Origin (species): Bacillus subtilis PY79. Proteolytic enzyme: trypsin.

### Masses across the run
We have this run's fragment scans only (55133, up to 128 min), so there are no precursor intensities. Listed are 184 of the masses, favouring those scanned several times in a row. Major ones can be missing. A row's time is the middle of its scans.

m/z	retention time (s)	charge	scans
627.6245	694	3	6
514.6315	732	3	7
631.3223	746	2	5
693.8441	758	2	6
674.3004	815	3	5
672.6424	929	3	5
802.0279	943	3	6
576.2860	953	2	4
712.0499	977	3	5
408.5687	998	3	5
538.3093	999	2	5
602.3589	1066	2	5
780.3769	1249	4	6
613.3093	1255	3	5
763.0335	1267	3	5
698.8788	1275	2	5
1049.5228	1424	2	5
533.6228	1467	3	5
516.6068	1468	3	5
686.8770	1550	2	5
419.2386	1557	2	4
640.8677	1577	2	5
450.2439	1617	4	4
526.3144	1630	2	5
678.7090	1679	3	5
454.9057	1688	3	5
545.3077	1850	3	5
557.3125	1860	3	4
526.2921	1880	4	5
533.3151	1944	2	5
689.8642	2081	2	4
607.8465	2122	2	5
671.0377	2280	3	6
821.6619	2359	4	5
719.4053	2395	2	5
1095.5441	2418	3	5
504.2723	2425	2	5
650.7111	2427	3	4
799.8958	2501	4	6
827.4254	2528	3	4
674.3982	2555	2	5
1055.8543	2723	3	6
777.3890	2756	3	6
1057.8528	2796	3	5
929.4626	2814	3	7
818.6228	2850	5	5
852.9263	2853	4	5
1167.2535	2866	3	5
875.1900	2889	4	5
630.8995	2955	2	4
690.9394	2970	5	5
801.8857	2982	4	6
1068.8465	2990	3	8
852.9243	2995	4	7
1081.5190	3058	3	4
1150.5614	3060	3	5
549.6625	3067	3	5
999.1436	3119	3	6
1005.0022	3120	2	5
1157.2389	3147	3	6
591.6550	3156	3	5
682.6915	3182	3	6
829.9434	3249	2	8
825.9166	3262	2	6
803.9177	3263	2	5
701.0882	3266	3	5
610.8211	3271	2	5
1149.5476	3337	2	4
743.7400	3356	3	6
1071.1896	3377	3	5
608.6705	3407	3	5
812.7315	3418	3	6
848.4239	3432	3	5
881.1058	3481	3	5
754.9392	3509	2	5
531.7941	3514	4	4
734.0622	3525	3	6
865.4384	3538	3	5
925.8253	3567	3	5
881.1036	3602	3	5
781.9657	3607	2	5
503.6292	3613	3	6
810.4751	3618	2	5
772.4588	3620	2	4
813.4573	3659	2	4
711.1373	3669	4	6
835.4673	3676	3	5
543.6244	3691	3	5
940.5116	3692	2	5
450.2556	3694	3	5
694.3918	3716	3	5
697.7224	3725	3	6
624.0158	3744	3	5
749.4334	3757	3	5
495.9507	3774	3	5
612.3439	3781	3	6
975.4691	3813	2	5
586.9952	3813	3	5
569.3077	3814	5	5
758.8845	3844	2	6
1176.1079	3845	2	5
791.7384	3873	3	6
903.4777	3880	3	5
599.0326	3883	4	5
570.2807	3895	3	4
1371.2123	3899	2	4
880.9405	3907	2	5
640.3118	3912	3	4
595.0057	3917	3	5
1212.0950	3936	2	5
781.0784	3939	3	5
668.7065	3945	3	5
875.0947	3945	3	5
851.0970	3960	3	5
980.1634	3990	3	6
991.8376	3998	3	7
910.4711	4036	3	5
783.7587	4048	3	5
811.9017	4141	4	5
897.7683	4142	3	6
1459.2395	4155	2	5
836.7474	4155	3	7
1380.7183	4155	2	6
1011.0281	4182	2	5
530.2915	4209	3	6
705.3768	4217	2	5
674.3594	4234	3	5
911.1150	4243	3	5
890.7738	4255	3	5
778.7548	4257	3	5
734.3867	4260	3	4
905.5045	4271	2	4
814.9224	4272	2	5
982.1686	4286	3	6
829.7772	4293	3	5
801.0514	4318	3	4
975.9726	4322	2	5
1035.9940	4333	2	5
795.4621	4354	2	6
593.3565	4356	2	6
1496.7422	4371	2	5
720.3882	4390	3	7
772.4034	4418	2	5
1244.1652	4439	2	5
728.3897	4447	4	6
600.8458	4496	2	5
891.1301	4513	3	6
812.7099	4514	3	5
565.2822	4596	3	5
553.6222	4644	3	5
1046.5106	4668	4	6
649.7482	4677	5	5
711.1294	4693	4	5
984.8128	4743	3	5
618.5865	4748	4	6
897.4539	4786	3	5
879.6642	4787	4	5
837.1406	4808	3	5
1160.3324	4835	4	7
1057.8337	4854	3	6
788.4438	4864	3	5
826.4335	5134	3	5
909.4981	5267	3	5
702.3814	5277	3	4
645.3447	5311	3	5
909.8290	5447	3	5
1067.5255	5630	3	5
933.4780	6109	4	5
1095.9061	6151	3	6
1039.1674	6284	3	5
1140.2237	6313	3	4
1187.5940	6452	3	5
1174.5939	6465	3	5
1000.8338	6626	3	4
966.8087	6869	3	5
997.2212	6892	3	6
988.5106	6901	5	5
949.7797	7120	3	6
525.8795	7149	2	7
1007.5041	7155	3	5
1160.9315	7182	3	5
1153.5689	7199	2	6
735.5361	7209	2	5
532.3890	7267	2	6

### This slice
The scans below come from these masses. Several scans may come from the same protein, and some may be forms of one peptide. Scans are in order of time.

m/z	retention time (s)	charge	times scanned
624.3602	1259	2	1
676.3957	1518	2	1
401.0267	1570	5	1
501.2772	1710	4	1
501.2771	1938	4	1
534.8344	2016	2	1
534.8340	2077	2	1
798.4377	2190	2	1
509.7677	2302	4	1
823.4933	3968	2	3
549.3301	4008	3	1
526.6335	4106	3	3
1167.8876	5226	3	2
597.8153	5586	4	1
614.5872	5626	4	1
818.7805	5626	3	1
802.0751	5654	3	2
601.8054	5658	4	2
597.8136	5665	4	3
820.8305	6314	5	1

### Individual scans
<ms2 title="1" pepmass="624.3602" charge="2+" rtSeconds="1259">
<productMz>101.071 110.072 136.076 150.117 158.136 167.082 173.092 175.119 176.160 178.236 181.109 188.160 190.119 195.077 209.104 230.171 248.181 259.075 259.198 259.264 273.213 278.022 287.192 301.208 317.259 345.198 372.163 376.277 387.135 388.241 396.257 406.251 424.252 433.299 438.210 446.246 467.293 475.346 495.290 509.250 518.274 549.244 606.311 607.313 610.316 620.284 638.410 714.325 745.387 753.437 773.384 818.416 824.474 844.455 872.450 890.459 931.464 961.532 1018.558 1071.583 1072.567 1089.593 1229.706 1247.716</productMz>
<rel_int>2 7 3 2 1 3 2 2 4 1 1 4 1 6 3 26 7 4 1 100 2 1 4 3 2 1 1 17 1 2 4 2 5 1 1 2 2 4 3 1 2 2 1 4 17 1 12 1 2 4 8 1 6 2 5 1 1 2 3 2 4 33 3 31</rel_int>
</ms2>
Potential peptides: {"[TMT6plex]-GHADYVK[TMT6plex]": "very high"}
Source protein: Elongation factor Tu (tuf, P33166)
Matched peaks: 110.072 -> immonium H, 136.076 -> immonium Y, 230.171 -> whole tag, 259.198 -> a1, 287.192 -> b1, 376.277 -> y1, 396.257 -> a2, 424.252 -> b2, 467.293 -> a3, 475.346 -> y2, 495.290 -> b3, 610.316 -> b4, 638.410 -> y3, 745.387 -> a5, 753.437 -> y4, 773.384 -> b5, 824.474 -> y5, 844.455 -> a6, 872.450 -> b6, 961.532 -> y6, 1247.716 -> p

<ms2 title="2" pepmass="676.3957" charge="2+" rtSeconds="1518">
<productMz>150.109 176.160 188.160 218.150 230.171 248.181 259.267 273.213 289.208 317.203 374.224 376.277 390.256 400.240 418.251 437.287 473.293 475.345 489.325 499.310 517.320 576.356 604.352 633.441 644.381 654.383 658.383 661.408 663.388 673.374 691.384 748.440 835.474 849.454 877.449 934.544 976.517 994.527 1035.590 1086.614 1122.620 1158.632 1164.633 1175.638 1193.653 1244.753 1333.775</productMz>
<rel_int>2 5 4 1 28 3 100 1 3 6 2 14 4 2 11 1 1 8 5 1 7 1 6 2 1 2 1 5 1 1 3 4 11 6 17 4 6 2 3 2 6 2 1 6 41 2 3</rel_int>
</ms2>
Potential peptides: {"[TMT6plex]-STVSSGEVK[TMT6plex]": "very high"}
Source protein: Hypoxanthine-guanine phosphoribosyltransferase (hprT, P37472)
Matched peaks: 230.171 -> whole tag, 289.208 -> a1, 317.203 -> b1, 376.277 -> y1, 390.256 -> a2, 400.240 -> b2-H2O, 418.251 -> b2, 475.345 -> y2, 489.325 -> a3, 499.310 -> b3-H2O, 517.320 -> b3, 576.356 -> a4, 604.352 -> b4, 644.381 -> y4-NH3, 661.408 -> y4, 663.388 -> a5, 673.374 -> b5-H2O, 691.384 -> b5, 748.440 -> y5, 835.474 -> y6, 849.454 -> a7, 877.449 -> b7, 934.544 -> y7, 976.517 -> b8, 1035.590 -> y8

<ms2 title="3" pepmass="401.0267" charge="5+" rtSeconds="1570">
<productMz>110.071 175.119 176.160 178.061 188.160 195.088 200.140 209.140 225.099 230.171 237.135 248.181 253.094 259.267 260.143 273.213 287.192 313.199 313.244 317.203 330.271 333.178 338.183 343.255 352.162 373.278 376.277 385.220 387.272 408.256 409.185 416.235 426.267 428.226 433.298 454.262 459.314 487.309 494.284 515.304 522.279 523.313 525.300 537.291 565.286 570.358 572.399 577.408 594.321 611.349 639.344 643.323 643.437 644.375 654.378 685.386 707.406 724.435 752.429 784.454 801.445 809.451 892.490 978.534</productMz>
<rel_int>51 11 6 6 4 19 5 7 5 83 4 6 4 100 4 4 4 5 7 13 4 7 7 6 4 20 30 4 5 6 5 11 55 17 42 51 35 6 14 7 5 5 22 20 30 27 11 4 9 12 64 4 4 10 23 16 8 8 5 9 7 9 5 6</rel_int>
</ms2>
Potential peptides: {"[TMT6plex]-SHANIGTIGHVDHGK[TMT6plex]": "very high"}
Source protein: Elongation factor Tu (tuf, P33166)
Matched peaks: 110.071 -> immonium H, 195.088 -> internal GH, 209.140 -> internal HV-CO, 225.099 -> internal DH-CO, 230.171 -> whole tag, 237.135 -> internal HV, 253.094 -> internal DH, 317.203 -> b1, 352.162 -> internal HVD, 376.277 -> y1, 409.185 -> internal GHVD, 426.267 -> a2, 433.298 -> y2, 454.262 -> b2, 525.300 -> b3, 570.358 -> y3, 611.349 -> a4, 639.344 -> b4, 685.386 -> y4, 724.435 -> a5, 752.429 -> b5, 784.454 -> y5, 809.451 -> b6, 892.490 -> b7-H2O, 978.534 -> y7

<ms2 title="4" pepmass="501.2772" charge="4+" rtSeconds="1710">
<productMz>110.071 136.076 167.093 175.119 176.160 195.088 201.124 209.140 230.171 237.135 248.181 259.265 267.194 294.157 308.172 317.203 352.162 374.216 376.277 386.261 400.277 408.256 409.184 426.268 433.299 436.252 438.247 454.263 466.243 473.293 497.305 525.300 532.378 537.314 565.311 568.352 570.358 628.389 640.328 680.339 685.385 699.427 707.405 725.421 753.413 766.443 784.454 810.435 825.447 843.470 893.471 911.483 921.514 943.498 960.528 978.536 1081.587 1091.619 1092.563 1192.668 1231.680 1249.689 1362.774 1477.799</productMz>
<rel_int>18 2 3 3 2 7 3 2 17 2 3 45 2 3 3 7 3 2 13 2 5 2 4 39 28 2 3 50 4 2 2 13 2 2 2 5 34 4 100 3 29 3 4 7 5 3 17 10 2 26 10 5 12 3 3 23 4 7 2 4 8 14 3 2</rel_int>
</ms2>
Against scan 3, the neutral mass is about 0.98 Da heavier. Shared peaks include that scan's b2, b3, y1, y2, y3, y4, y5 and y7. Shifted by that mass: that scan's b4 to 640.328, b5 to 753.413, b6 to 810.435.
Potential peptides: {"[TMT6plex]-SHAN[Deamidated]IGTIGHVDHGK[TMT6plex]": "very high"}
Source protein: Elongation factor Tu (tuf, P33166)
Matched peaks: 110.071 -> immonium H, 167.093 -> internal GH-CO, 195.088 -> internal GH, 209.140 -> internal HV-CO, 230.171 -> whole tag, 237.135 -> internal HV, 294.157 -> internal GHV, 308.172 -> internal IGH, 317.203 -> b1, 352.162 -> internal HVD, 376.277 -> y1, 409.184 -> internal GHVD, 426.268 -> a2, 433.299 -> y2, 436.252 -> b2-H2O, 454.263 -> b2, 497.305 -> a3, 525.300 -> b3, 570.358 -> y3, 640.328 -> b4, 685.385 -> y4, 725.421 -> a5, 753.413 -> b5, 766.443 -> y5-H2O, 784.454 -> y5, 810.435 -> b6, 893.471 -> b7-H2O, 911.483 -> b7, 921.514 -> y6, 960.528 -> y7-H2O, 978.536 -> y7, 1081.587 -> b9, 1091.619 -> y8, 1192.668 -> y9, 1231.680 -> y10-H2O, 1249.689 -> y10, 1362.774 -> y11, 1477.799 -> y12

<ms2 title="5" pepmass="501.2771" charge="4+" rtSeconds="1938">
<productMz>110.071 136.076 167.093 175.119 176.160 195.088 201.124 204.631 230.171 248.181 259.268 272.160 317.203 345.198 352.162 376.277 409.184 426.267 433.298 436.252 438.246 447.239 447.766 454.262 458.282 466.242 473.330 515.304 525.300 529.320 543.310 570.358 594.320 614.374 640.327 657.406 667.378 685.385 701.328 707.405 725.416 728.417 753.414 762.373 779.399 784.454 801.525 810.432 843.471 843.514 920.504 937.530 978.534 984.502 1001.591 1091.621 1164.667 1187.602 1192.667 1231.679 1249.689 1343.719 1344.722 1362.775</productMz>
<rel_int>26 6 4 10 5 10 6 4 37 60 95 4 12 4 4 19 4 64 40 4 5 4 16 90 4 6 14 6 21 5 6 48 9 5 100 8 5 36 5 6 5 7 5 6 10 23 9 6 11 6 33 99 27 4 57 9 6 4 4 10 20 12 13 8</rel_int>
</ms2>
Same precursor as scan 4, but 4 min later. The peaks in common include that scan's y3, y4, y5, y7, y8, y9, y10 and y11.
Potential peptides: {"[TMT6plex]-SHAN[Deamidated]IGTIGHVDHGK[TMT6plex]": "very high"}
Source protein: Elongation factor Tu (tuf, P33166)
Matched peaks: 110.071 -> immonium H, 167.093 -> internal GH-CO, 195.088 -> internal GH, 230.171 -> whole tag, 272.160 -> internal IGT, 317.203 -> b1, 352.162 -> internal HVD, 376.277 -> y1, 409.184 -> internal GHVD, 426.267 -> a2, 433.298 -> y2, 436.252 -> b2-H2O, 447.239 -> b7-H2O²⁺, 454.262 -> b2, 525.300 -> b3, 570.358 -> y3, 640.327 -> b4, 667.378 -> y4-H2O, 685.385 -> y4, 725.416 -> a5, 753.414 -> b5, 784.454 -> y5, 810.432 -> b6, 978.534 -> y7, 1091.621 -> y8, 1192.667 -> y9, 1231.679 -> y10-H2O, 1249.689 -> y10, 1362.775 -> y11

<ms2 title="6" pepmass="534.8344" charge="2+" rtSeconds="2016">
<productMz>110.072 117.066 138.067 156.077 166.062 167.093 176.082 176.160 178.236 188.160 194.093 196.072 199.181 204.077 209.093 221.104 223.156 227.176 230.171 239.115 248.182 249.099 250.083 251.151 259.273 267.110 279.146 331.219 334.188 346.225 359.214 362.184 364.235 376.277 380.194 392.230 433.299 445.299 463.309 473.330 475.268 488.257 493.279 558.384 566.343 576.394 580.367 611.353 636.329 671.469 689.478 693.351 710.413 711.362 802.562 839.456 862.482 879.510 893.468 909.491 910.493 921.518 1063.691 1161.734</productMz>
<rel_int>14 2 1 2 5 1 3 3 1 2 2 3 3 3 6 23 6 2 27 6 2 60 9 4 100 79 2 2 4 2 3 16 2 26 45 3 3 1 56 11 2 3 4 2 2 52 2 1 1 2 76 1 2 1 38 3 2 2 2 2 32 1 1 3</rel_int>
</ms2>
Potential peptides: {"EHILLSK[TMT6plex]": "very high"}
Source protein: Elongation factor Tu (tuf, P33166)
Matched peaks: 110.072 -> immonium H, 199.181 -> internal IL-CO, 223.156 -> internal HI-CO, 227.176 -> internal IL, 230.171 -> whole tag, 239.115 -> a2, 249.099 -> b2-H2O, 251.151 -> internal HI, 267.110 -> b2, 362.184 -> b3-H2O, 364.235 -> internal HIL, 376.277 -> y1, 380.194 -> b3, 445.299 -> y2-H2O, 463.309 -> y2, 475.268 -> b4-H2O, 493.279 -> b4, 558.384 -> y3-H2O, 576.394 -> y3, 671.469 -> y4-H2O, 689.478 -> y4, 802.562 -> y5

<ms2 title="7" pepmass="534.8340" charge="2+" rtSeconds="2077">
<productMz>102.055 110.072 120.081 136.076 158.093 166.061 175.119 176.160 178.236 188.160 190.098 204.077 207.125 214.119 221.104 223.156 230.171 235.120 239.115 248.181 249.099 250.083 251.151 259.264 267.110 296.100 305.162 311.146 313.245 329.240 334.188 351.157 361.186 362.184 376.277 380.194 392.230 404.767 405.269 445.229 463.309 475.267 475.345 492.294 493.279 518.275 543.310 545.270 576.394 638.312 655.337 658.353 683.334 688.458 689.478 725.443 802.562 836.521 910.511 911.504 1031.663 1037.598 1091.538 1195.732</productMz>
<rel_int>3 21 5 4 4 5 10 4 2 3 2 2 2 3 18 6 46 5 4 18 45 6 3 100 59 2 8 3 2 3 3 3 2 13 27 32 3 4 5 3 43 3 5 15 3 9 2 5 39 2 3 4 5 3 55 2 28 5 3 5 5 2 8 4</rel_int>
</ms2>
The same precursor as scan 6. Shared peaks include that scan's b2, b3, b4, y1, y2, y3, y4 and y5.
Potential peptides: {"EHILLSK[TMT6plex]": "very high"}
Source protein: Elongation factor Tu (tuf, P33166)
Matched peaks: 102.055 -> a1, 110.072 -> immonium H, 223.156 -> internal HI-CO, 230.171 -> whole tag, 239.115 -> a2, 249.099 -> b2-H2O, 251.151 -> internal HI, 267.110 -> b2, 362.184 -> b3-H2O, 376.277 -> y1, 380.194 -> b3, 463.309 -> y2, 475.267 -> b4-H2O, 493.279 -> b4, 576.394 -> y3, 689.478 -> y4, 802.562 -> y5

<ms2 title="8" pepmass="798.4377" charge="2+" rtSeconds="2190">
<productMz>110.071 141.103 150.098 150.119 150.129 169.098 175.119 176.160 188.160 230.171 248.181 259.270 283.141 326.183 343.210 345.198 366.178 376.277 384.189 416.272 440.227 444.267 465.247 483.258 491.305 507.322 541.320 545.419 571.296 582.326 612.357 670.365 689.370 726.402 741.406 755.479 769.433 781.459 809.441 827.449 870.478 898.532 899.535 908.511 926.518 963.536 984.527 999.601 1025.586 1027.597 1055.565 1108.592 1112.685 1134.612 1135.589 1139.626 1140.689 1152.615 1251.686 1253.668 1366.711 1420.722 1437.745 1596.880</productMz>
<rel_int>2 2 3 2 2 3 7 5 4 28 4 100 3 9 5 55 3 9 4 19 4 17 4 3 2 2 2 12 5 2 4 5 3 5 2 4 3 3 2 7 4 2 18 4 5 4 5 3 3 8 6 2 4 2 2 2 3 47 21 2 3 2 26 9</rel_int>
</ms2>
Potential peptides: {"[TMT6plex]-DVPANTVVGGNPAR": "very high"}
Source protein: Probable maltose O-acetyltransferase (maa, P37515)
Matched peaks: 141.103 -> internal PA-CO, 169.098 -> internal PA, 175.119 -> y1, 230.171 -> whole tag, 283.141 -> internal PAN, 326.183 -> y3-NH3, 343.210 -> y3, 345.198 -> b1, 384.189 -> internal PANT, 416.272 -> a2, 440.227 -> y4-NH3, 444.267 -> b2, 483.258 -> internal PANTV, 541.320 -> b3, 571.296 -> y6, 582.326 -> internal PANTVV, 612.357 -> b4, 670.365 -> y7, 726.402 -> b5, 769.433 -> y8, 809.441 -> b6-H2O, 827.449 -> b6, 870.478 -> y9, 908.511 -> b7-H2O, 926.518 -> b7, 984.527 -> y10, 1025.586 -> b8, 1055.565 -> y11, 1134.612 -> y12-H2O, 1135.589 -> y12-NH3, 1139.626 -> b10, 1152.615 -> y12, 1251.686 -> y13, 1253.668 -> b11

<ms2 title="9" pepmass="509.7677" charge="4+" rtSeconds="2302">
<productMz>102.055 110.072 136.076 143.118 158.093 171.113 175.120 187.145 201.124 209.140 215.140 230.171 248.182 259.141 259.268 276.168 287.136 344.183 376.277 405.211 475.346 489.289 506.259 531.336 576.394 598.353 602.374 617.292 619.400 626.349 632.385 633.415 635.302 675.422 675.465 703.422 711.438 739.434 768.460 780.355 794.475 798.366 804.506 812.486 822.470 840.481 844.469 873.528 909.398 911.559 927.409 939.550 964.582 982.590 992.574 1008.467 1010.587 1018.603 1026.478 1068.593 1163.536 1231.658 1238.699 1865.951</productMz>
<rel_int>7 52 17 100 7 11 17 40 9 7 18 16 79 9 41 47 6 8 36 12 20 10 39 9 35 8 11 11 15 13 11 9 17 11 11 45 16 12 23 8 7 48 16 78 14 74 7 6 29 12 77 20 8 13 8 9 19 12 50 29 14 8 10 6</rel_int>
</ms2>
Potential peptides: {"[TMT6plex]-GITISTAHVEYETETR": "very high"}
Source protein: Elongation factor Tu (tuf, P33166)
Matched peaks: 102.055 -> immonium E, 110.072 -> immonium H, 136.076 -> immonium Y, 158.093 -> y1-NH3, 175.120 -> y1, 230.171 -> whole tag, 259.141 -> y2-NH3, 276.168 -> y2, 405.211 -> y3, 506.259 -> y4, 617.292 -> y5-H2O, 635.302 -> y5, 780.355 -> y6-H2O, 798.366 -> y6, 873.528 -> b7, 909.398 -> y7-H2O, 927.409 -> y7, 982.590 -> a8, 992.574 -> b8-H2O, 1008.467 -> y8-H2O, 1010.587 -> b8, 1026.478 -> y8, 1163.536 -> y9, 1238.699 -> b10

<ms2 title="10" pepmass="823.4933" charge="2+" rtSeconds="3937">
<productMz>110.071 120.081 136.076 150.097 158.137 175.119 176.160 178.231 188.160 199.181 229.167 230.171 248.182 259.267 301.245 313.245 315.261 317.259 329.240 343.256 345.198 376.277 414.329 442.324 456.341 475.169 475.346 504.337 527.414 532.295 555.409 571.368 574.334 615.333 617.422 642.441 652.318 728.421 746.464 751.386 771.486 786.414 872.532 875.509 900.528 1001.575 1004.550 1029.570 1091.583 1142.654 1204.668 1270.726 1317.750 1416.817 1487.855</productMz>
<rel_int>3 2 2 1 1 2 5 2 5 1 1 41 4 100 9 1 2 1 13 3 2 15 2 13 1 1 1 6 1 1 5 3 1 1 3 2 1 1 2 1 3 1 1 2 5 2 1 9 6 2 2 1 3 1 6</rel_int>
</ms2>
Potential peptides: {"[TMT6plex]-VLISEEEIQK[TMT6plex]": "very high"}
Source protein: Hypoxanthine-guanine phosphoribosyltransferase (hprT, P37472)
Matched peaks: 230.171 -> whole tag, 301.245 -> a1, 329.240 -> b1, 376.277 -> y1, 414.329 -> a2, 442.324 -> b2, 475.169 -> internal SEEE, 504.337 -> y2, 527.414 -> a3, 555.409 -> b3, 617.422 -> y3, 642.441 -> b4, 746.464 -> y4, 771.486 -> b5, 872.532 -> a6, 875.509 -> y5, 900.528 -> b6, 1001.575 -> a7, 1004.550 -> y6, 1029.570 -> b7, 1091.583 -> y7, 1142.654 -> b8, 1204.668 -> y8, 1270.726 -> b9, 1317.750 -> y9

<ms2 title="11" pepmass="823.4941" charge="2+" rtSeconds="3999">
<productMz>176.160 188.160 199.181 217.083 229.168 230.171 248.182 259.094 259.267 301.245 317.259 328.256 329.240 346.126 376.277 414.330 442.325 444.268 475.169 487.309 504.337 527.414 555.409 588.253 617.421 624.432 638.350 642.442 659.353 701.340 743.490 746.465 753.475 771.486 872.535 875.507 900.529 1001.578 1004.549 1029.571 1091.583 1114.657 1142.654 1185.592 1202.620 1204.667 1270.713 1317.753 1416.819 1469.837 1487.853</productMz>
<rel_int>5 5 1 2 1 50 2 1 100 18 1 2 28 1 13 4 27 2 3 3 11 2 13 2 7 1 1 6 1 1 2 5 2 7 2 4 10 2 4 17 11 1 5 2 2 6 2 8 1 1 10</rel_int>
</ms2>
Same precursor as scan 10. Shared peaks include scan 10's y2, y3, y4, y5, y6, y7, y8 and y9.
Potential peptides: {"[TMT6plex]-VLISEEEIQK[TMT6plex]": "very high"}
Source protein: Hypoxanthine-guanine phosphoribosyltransferase (hprT, P37472)
Matched peaks: 217.083 -> internal SE, 230.171 -> whole tag, 259.094 -> internal EE, 301.245 -> a1, 329.240 -> b1, 346.126 -> internal SEE, 376.277 -> y1, 414.330 -> a2, 442.325 -> b2, 475.169 -> internal SEEE, 487.309 -> y2-NH3, 504.337 -> y2, 527.414 -> a3, 555.409 -> b3, 617.421 -> y3, 624.432 -> b4-H2O, 642.442 -> b4, 743.490 -> a5, 746.465 -> y4, 753.475 -> b5-H2O, 771.486 -> b5, 872.535 -> a6, 875.507 -> y5, 900.529 -> b6, 1001.578 -> a7, 1004.549 -> y6, 1029.571 -> b7, 1091.583 -> y7, 1114.657 -> a8, 1142.654 -> b8, 1204.667 -> y8, 1270.713 -> b9, 1317.753 -> y9

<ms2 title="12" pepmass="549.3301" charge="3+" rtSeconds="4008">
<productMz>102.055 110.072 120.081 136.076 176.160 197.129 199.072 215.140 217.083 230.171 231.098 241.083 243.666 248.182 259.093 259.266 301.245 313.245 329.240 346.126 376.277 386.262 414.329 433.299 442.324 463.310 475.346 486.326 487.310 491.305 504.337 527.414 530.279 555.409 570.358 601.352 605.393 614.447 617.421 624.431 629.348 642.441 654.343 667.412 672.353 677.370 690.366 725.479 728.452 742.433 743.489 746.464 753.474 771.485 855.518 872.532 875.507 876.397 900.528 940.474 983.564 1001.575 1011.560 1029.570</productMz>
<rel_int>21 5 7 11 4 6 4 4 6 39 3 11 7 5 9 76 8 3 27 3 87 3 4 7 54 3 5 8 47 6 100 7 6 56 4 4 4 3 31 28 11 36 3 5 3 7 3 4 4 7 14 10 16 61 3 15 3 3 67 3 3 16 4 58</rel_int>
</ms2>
The same neutral mass as scan 10, at another charge. Shared peaks include that scan's b5, b6, b7, y1, y2, y3, y4 and y5.
Potential peptides: {"[TMT6plex]-VLISEEEIQK[TMT6plex]": "very high"}
Source protein: Hypoxanthine-guanine phosphoribosyltransferase (hprT, P37472)
Matched peaks: 102.055 -> immonium E, 199.072 -> internal SE-H2O, 217.083 -> internal SE, 230.171 -> whole tag, 231.098 -> internal EE-CO, 241.083 -> internal EE-H2O, 259.093 -> internal EE, 301.245 -> a1, 329.240 -> b1, 346.126 -> internal SEE, 376.277 -> y1, 414.329 -> a2, 442.324 -> b2, 486.326 -> y2-H2O, 487.310 -> y2-NH3, 504.337 -> y2, 527.414 -> a3, 555.409 -> b3, 614.447 -> a4, 617.421 -> y3, 624.431 -> b4-H2O, 642.441 -> b4, 728.452 -> y4-H2O, 743.489 -> a5, 746.464 -> y4, 753.474 -> b5-H2O, 771.485 -> b5, 872.532 -> a6, 875.507 -> y5, 900.528 -> b6, 1001.575 -> a7, 1011.560 -> b7-H2O, 1029.570 -> b7
Probable co-eluting peptide: [TMT6plex]-GENVILLGEDK[TMT6plex], 3+, precursor 548.99. Ions: 491.305 -> y2, 530.279 -> b3, 629.348 -> b4, 677.370 -> y4, 742.433 -> b5, 855.518 -> b6

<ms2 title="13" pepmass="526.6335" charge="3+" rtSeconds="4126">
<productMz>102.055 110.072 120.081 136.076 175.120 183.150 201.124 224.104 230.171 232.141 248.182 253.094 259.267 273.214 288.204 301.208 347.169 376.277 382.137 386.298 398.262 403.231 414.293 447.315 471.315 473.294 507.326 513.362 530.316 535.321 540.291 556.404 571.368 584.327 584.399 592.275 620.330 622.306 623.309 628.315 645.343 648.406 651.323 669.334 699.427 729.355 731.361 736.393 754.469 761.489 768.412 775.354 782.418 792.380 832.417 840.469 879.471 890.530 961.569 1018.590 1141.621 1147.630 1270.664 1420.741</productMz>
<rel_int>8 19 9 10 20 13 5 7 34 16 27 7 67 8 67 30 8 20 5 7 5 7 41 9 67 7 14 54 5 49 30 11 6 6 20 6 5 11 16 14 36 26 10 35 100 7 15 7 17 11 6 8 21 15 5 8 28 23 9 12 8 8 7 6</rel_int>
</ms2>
Potential peptides: {"[TMT6plex]-ALGIDPLEHDIR": "very high"}
Source protein: Glycine--tRNA ligase alpha subunit (glyQ, P54380)
Matched peaks: 102.055 -> immonium E, 110.072 -> immonium H, 175.120 -> y1, 230.171 -> whole tag, 253.094 -> internal HD, 273.214 -> a1, 288.204 -> y2, 301.208 -> b1, 382.137 -> internal EHD, 386.298 -> a2, 403.231 -> y3, 414.293 -> b2, 471.315 -> b3, 540.291 -> y4, 556.404 -> a4, 584.399 -> b4, 592.275 -> internal PLEHD, 651.323 -> y5-H2O, 669.334 -> y5, 699.427 -> b5, 782.418 -> y6, 879.471 -> y7

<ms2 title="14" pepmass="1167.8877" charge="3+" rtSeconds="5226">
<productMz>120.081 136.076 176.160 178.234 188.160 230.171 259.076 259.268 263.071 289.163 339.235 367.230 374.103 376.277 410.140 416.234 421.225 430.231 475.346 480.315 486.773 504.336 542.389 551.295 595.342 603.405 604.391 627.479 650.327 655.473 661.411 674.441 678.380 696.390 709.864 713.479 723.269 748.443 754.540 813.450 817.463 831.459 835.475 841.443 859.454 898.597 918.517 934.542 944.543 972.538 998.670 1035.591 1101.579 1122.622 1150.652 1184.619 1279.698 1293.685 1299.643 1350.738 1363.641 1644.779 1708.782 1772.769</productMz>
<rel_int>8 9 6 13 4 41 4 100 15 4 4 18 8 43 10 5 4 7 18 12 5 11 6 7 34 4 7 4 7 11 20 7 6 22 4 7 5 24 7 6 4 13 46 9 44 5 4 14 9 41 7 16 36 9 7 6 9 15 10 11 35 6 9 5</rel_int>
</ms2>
Relative to scan 2, this peptide measures about 2149.86 Da heavier. Recurring here: that scan's y1, y2, y4, y5, y6, y7 and y8.
Potential peptides: {"[TMT6plex]-HIDTYLEM[Oxidation]DFM[Oxidation]DVSSYGNSTVSSGEVK[TMT6plex]": "very high"}
Source protein: Hypoxanthine-guanine phosphoribosyltransferase (hprT, P37472)
Matched peaks: 120.081 -> immonium F, 136.076 -> immonium Y, 230.171 -> whole tag, 263.071 -> internal M[Oxidation]D, 339.235 -> a1, 367.230 -> b1, 376.277 -> y1, 410.140 -> internal M[Oxidation]DF, 421.225 -> b5-H2O²⁺, 430.231 -> b5²⁺, 475.346 -> y2, 480.315 -> b2, 486.773 -> b6²⁺, 551.295 -> b7²⁺, 595.342 -> b3, 604.391 -> y3, 661.411 -> y4, 678.380 -> b4-H2O, 696.390 -> b4, 748.443 -> y5, 817.463 -> y6-H2O, 831.459 -> a5, 835.475 -> y6, 841.443 -> b5-H2O, 859.454 -> b5, 934.542 -> y7, 944.543 -> a6, 972.538 -> b6, 1035.591 -> y8, 1101.579 -> b7, 1122.622 -> y9, 1184.619 -> b8-CH4SO, 1293.685 -> y11, 1299.643 -> b9-CH4SO, 1363.641 -> b9, 1708.782 -> b12-CH4SO, 1772.769 -> b12

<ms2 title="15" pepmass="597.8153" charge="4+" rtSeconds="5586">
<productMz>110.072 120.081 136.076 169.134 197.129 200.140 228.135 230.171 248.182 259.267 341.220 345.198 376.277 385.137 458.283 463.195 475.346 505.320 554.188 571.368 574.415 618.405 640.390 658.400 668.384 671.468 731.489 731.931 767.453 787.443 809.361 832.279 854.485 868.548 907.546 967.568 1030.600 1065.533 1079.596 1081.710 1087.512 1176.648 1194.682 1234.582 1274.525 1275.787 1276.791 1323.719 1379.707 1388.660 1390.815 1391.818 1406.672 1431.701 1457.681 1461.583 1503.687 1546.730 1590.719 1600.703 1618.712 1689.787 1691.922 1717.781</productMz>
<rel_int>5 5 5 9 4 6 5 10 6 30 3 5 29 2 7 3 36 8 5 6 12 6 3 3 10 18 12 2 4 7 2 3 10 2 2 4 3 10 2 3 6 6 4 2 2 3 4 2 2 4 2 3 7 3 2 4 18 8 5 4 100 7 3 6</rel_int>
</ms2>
Potential peptides: unassigned

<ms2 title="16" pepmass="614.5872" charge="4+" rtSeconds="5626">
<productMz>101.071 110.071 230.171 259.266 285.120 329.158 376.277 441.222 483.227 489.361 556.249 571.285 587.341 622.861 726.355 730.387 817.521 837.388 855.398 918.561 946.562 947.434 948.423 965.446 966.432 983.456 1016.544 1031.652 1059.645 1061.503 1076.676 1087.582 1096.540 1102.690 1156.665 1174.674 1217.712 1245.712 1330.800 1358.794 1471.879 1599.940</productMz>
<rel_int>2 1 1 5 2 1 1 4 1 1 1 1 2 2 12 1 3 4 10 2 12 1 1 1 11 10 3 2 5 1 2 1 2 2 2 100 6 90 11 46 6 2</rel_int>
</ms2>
Potential peptides: {"[TMT6plex]-TK[TMT6plex]EEIDALIQELGDRHE with an M+1 precursor": "very high"}
Source protein: Probable glycine dehydrogenase (decarboxylating) subunit 1 (gcvPA, P54376)
Matched peaks: 101.071 -> immonium Q, 110.071 -> immonium H, 230.171 -> whole tag, 285.120 -> y2, 329.158 -> internal GDR, 441.222 -> y3, 483.227 -> y8-H2O²⁺, 556.249 -> y4, 726.355 -> y6, 817.521 -> b3, 837.388 -> y7-H2O, 855.398 -> y7, 946.562 -> b4, 965.446 -> y8-H2O, 966.432 -> y8-NH3, 983.456 -> y8, 1031.652 -> a5, 1059.645 -> b5, 1096.540 -> y9, 1156.665 -> b6-H2O, 1174.674 -> b6, 1217.712 -> a7, 1245.712 -> b7, 1330.800 -> a8, 1358.794 -> b8, 1471.879 -> b9, 1599.940 -> b10

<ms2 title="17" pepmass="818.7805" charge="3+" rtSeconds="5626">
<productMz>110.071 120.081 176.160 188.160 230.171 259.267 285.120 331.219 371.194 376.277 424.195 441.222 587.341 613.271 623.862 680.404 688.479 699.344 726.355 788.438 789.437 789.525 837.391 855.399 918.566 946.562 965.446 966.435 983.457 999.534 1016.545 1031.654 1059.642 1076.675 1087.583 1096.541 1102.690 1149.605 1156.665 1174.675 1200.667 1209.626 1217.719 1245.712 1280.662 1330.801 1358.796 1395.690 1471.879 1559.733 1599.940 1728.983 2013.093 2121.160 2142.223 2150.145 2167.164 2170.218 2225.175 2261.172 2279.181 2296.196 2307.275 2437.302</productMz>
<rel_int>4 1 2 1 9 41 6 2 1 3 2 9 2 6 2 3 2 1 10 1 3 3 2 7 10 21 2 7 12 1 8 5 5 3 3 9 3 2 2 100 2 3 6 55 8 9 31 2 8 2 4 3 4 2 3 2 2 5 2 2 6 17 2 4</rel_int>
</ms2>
Potential peptides: {"[TMT6plex]-TK[TMT6plex]EEIDALIQELGDRHE": "very high"}
Source protein: Probable glycine dehydrogenase (decarboxylating) subunit 1 (gcvPA, P54376)
Matched peaks: 110.071 -> immonium H, 230.171 -> whole tag, 285.120 -> y2, 331.219 -> b1, 371.194 -> internal IQE, 424.195 -> y3-NH3, 441.222 -> y3, 613.271 -> y5, 688.479 -> b2, 726.355 -> y6, 789.525 -> a3, 837.391 -> y7-H2O, 855.399 -> y7, 918.566 -> a4, 946.562 -> b4, 965.446 -> y8-H2O, 966.435 -> y8-NH3, 983.457 -> y8, 1031.654 -> a5, 1059.642 -> b5, 1096.541 -> y9, 1156.665 -> b6-H2O, 1174.675 -> b6, 1209.626 -> y10, 1217.719 -> a7, 1245.712 -> b7, 1280.662 -> y11, 1330.801 -> a8, 1358.796 -> b8, 1395.690 -> y12, 1471.879 -> b9, 1599.940 -> b10, 1728.983 -> b11, 2142.223 -> a15, 2170.218 -> b15, 2307.275 -> b16

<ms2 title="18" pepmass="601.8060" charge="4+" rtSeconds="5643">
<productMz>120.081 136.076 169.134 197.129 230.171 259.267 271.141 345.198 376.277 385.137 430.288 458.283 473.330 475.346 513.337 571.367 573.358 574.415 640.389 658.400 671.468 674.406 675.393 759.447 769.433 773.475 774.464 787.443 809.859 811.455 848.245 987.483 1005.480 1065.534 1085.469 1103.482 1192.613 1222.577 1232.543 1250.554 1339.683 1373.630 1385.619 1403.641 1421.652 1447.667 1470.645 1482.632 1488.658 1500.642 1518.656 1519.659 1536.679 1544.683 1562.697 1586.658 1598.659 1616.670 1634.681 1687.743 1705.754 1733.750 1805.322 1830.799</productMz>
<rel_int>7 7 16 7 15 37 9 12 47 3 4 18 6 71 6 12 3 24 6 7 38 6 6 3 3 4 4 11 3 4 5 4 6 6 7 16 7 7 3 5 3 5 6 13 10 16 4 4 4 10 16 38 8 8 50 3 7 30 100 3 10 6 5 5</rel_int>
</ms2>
Potential peptides: {"[TMT6plex]-DLLSEYDFPGDDVPVVK[TMT6plex], carrying a calcium ion in place of two protons (+37.947 Da) at an undetermined site": "high"}
Source protein: Elongation factor Tu (tuf, P33166)
Matched peaks: 120.081 -> immonium F, 136.076 -> immonium Y, 169.134 -> internal VP-CO, 197.129 -> internal VP, 230.171 -> whole tag, 345.198 -> b1, 376.277 -> y1, 430.288 -> a2, 458.283 -> b2, 475.346 -> y2, 571.367 -> b3, 574.415 -> y3, 640.389 -> b4-H2O, 658.400 -> b4, 671.468 -> y4, 759.447 -> a5, 769.433 -> b5-H2O, 787.443 -> b5, 1065.534 -> b7, 1192.613 -> y9, 1339.683 -> y10, 1519.659 -> b11, 1616.670 -> b12-H2O, 1634.681 -> b12, 1705.754 -> a13, 1733.750 -> b13, 1830.799 -> b14

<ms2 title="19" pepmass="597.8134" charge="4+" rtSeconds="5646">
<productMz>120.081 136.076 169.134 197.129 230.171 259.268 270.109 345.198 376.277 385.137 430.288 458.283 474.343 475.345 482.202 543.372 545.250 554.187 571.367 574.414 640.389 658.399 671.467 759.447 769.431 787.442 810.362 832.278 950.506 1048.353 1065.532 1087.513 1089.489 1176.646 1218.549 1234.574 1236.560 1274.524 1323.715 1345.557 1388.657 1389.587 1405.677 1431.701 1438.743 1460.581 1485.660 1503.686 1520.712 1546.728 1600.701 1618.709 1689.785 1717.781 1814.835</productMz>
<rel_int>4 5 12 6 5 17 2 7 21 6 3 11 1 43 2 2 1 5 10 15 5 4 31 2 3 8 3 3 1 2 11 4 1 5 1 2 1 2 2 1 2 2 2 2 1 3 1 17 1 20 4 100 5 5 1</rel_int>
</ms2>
Compared with scan 18, the neutral mass is about 15.97 Da lighter. The peaks in common include scan 18's b3, b4, b5, b7, y1, y2, y3 and y4. Shifted by that mass: scan 18's b11 to 1503.686, b12 to 1618.709, b13 to 1717.781, b14 to 1814.835, y9 to 1176.646.
Potential peptides: {"[TMT6plex]-DLLSEYDFPGDDVPVVK[TMT6plex] + a sodium ion in place of a proton (+21.982 Da) (site open)": "high"}
Source protein: Elongation factor Tu (tuf, P33166)
Matched peaks: 120.081 -> immonium F, 136.076 -> immonium Y, 169.134 -> internal VP-CO, 197.129 -> internal VP, 230.171 -> whole tag, 345.198 -> b1, 376.277 -> y1, 430.288 -> a2, 458.283 -> b2, 475.345 -> y2, 543.372 -> a3, 571.367 -> b3, 574.414 -> y3, 640.389 -> b4-H2O, 658.399 -> b4, 671.467 -> y4, 759.447 -> a5, 769.431 -> b5-H2O, 787.442 -> b5, 950.506 -> b6, 1065.532 -> b7, 1176.646 -> y9, 1323.715 -> y10, 1438.743 -> y11, 1503.686 -> b11, 1600.701 -> b12-H2O, 1618.709 -> b12, 1689.785 -> a13, 1717.781 -> b13, 1814.835 -> b14

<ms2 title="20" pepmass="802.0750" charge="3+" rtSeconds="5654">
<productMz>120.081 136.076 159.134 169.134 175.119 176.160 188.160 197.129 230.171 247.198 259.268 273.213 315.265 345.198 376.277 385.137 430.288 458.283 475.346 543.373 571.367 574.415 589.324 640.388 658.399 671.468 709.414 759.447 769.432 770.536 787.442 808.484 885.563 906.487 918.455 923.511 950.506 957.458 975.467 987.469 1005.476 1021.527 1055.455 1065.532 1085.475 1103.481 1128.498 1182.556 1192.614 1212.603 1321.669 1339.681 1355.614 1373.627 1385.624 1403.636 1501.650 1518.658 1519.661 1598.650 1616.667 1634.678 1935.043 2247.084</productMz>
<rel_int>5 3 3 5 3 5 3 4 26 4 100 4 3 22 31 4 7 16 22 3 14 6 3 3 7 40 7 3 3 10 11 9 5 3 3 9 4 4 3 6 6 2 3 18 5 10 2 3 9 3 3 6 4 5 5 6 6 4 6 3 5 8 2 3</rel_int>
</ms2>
The same neutral mass as scan 18, at another charge and at about the same time. A modification may sit on another residue here, which would move the fragments between the two sites. The peaks in common include that scan's b11, b12, y1, y2, y3, y4, y9 and y10.
Potential peptides: {"[TMT6plex]-DLLSEYDFPGDDVPVVK[TMT6plex] plus a potassium ion in place of a proton (+37.956 Da), site not determined": "high"}
Source protein: Elongation factor Tu (tuf, P33166)
Matched peaks: 120.081 -> immonium F, 136.076 -> immonium Y, 169.134 -> internal VP-CO, 197.129 -> internal VP, 230.171 -> whole tag, 345.198 -> b1, 376.277 -> y1, 430.288 -> a2, 458.283 -> b2, 475.346 -> y2, 543.373 -> a3, 571.367 -> b3, 574.415 -> y3, 640.388 -> b4-H2O, 658.399 -> b4, 671.468 -> y4, 759.447 -> a5, 769.432 -> b5-H2O, 770.536 -> y5, 787.442 -> b5, 885.563 -> y6, 950.506 -> b6, 1021.527 -> y7-NH3, 1065.532 -> b7, 1192.614 -> y9, 1212.603 -> b8, 1321.669 -> y10-H2O, 1339.681 -> y10, 1501.650 -> b11-H2O, 1519.661 -> b11, 1616.667 -> b12-H2O, 1634.678 -> b12

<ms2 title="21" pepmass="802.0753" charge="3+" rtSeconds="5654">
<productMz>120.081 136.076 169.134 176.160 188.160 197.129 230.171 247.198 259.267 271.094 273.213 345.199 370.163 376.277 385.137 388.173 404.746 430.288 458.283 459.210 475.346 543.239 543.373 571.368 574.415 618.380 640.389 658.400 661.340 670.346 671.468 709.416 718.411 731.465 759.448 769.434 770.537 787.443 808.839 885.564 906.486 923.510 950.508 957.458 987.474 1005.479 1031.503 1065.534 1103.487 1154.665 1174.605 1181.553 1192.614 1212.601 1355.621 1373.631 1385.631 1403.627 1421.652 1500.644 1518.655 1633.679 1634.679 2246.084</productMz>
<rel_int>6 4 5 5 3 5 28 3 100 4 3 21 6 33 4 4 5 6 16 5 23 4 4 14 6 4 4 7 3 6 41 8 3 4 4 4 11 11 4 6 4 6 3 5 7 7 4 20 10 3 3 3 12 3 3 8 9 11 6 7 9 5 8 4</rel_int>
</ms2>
The same precursor as scan 20 and at about the same time. The peaks in common include scan 20's b12, y1, y2, y3, y4, y5, y6 and y9.
Potential peptides: {"[TMT6plex]-DLLSEYDFPGDDVPVVK[TMT6plex], carrying a potassium ion in place of a proton (+37.956 Da) at an undetermined site": "high"}
Source protein: Elongation factor Tu (tuf, P33166)
Matched peaks: 120.081 -> immonium F, 136.076 -> immonium Y, 169.134 -> internal VP-CO, 197.129 -> internal VP, 230.171 -> whole tag, 345.199 -> b1, 376.277 -> y1, 430.288 -> a2, 458.283 -> b2, 475.346 -> y2, 543.373 -> a3, 571.368 -> b3, 574.415 -> y3, 640.389 -> b4-H2O, 658.400 -> b4, 661.340 -> y10-H2O²⁺, 670.346 -> y10²⁺, 671.468 -> y4, 759.448 -> a5, 769.434 -> b5-H2O, 770.537 -> y5, 787.443 -> b5, 885.564 -> y6, 950.508 -> b6, 1065.534 -> b7, 1174.605 -> y9-H2O, 1192.614 -> y9, 1212.601 -> b8, 1634.679 -> b12

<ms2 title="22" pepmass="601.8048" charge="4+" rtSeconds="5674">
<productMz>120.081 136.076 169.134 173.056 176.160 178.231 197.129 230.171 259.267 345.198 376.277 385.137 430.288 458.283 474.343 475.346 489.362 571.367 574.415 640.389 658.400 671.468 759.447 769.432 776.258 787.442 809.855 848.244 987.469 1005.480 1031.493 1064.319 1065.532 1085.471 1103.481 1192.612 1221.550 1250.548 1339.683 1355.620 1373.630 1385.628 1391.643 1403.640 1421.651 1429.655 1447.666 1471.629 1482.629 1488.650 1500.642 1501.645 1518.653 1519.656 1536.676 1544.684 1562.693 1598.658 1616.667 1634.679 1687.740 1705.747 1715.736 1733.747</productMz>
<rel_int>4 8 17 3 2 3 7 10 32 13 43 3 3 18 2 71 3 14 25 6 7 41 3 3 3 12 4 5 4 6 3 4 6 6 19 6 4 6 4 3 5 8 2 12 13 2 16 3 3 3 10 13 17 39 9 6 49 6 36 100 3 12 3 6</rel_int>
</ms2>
Same precursor as scan 18. Shared peaks include that scan's b12, b13, y1, y2, y3, y4, y9 and y10.
Potential peptides: {"[TMT6plex]-DLLSEYDFPGDDVPVVK[TMT6plex] + a calcium ion in place of two protons (+37.947 Da) (site open)": "high"}
Source protein: Elongation factor Tu (tuf, P33166)
Matched peaks: 120.081 -> immonium F, 136.076 -> immonium Y, 169.134 -> internal VP-CO, 197.129 -> internal VP, 230.171 -> whole tag, 345.198 -> b1, 376.277 -> y1, 430.288 -> a2, 458.283 -> b2, 475.346 -> y2, 571.367 -> b3, 574.415 -> y3, 640.389 -> b4-H2O, 658.400 -> b4, 671.468 -> y4, 759.447 -> a5, 769.432 -> b5-H2O, 787.442 -> b5, 1065.532 -> b7, 1192.612 -> y9, 1339.683 -> y10, 1501.645 -> b11-H2O, 1519.656 -> b11, 1616.667 -> b12-H2O, 1634.679 -> b12, 1705.747 -> a13, 1715.736 -> b13-H2O, 1733.747 -> b13

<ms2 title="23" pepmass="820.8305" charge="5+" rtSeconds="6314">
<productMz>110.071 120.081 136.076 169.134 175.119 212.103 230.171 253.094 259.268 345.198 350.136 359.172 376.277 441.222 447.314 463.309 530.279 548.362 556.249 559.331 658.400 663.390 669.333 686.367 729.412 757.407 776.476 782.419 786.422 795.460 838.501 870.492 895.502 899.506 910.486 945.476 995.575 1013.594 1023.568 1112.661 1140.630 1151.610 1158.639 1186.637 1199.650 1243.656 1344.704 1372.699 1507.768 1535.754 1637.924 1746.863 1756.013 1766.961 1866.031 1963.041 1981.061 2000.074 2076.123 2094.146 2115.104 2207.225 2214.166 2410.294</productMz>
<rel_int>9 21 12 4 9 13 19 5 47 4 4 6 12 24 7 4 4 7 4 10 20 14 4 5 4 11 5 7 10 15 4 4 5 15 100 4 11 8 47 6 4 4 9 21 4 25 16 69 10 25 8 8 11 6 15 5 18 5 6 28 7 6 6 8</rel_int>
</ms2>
Potential peptides: {"[TMT6plex]-DITVHDLYGEYPNFIIDVEK[TMT6plex]EQQLLLDHER": "very high"}
Source protein: Uncharacterized NAD(P)H oxidoreductase YrkL (yrkL, P54439)
Matched peaks: 110.071 -> immonium H, 120.081 -> immonium F, 136.076 -> immonium Y, 175.119 -> y1, 212.103 -> internal PN, 230.171 -> whole tag, 253.094 -> internal HD, 345.198 -> b1, 350.136 -> internal YGE, 359.172 -> internal PNF, 441.222 -> y3, 556.249 -> y4, 559.331 -> b3, 658.400 -> b4, 669.333 -> y5, 782.419 -> y6, 795.460 -> b5, 895.502 -> y7, 910.486 -> b6, 995.575 -> a7, 1023.568 -> b7, 1151.610 -> y9, 1158.639 -> a8, 1186.637 -> b8, 1243.656 -> b9, 1344.704 -> a10, 1372.699 -> b10, 1507.768 -> a11, 1535.754 -> b11, 1637.924 -> y11, 1746.863 -> b13, 1766.961 -> y12, 1866.031 -> y13, 1963.041 -> y14-H2O, 1981.061 -> y14, 2076.123 -> y15-H2O, 2094.146 -> y15, 2207.225 -> y16

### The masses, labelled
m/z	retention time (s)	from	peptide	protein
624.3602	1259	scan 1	[TMT6plex]-GHADYVK[TMT6plex]	tuf
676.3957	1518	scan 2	[TMT6plex]-STVSSGEVK[TMT6plex]	hprT
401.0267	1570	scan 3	[TMT6plex]-SHANIGTIGHVDHGK[TMT6plex]	tuf
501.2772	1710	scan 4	[TMT6plex]-SHAN[Deamidated]IGTIGHVDHGK[TMT6plex]	tuf
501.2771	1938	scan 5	[TMT6plex]-SHAN[Deamidated]IGTIGHVDHGK[TMT6plex]	tuf
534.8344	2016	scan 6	EHILLSK[TMT6plex]	tuf
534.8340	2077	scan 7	EHILLSK[TMT6plex]	tuf
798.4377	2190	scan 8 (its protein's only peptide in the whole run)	[TMT6plex]-DVPANTVVGGNPAR	maa (rests on one peptide)
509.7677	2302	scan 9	[TMT6plex]-GITISTAHVEYETETR	tuf
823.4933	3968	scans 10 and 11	[TMT6plex]-VLISEEEIQK[TMT6plex]	hprT
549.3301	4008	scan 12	[TMT6plex]-VLISEEEIQK[TMT6plex]	hprT
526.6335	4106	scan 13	[TMT6plex]-ALGIDPLEHDIR	glyQ
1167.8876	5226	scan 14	[TMT6plex]-HIDTYLEM[Oxidation]DFM[Oxidation]DVSSYGNSTVSSGEVK[TMT6plex]	hprT
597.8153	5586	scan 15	unknown	-
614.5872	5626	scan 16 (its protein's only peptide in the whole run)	[TMT6plex]-TK[TMT6plex]EEIDALIQELGDRHE with an M+1 precursor	gcvPA (rests on one peptide)
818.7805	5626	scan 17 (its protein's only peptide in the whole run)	[TMT6plex]-TK[TMT6plex]EEIDALIQELGDRHE	gcvPA (rests on one peptide)
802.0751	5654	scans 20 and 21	[TMT6plex]-DLLSEYDFPGDDVPVVK[TMT6plex], carrying a potassium ion in place of a proton (+37.956 Da) at an undetermined site	tuf
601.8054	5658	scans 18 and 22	[TMT6plex]-DLLSEYDFPGDDVPVVK[TMT6plex] and a calcium ion in place of two protons (+37.947 Da), position not fixed by the fragments	tuf
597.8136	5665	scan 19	[TMT6plex]-DLLSEYDFPGDDVPVVK[TMT6plex] + a sodium ion in place of a proton (+21.982 Da) (site open)	tuf
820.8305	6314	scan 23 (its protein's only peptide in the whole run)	[TMT6plex]-DITVHDLYGEYPNFIIDVEK[TMT6plex]EQQLLLDHER	yrkL (rests on one peptide)

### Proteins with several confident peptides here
- Scans 1, 3, 4, 5, 6, 7, 9, 18, 19, 20, 21 and 22: 5 peptides of Elongation factor Tu (tuf, P33166). These scans cover residues 11-25, 61-76, 85-91, 119-125 and 157-173 of its 396 residues.
- Scans 2, 10, 11, 12 and 14: 3 peptides of Hypoxanthine-guanine phosphoribosyltransferase (hprT, P37472). These scans cover residues 9-18 and 55-81 of its 180 residues.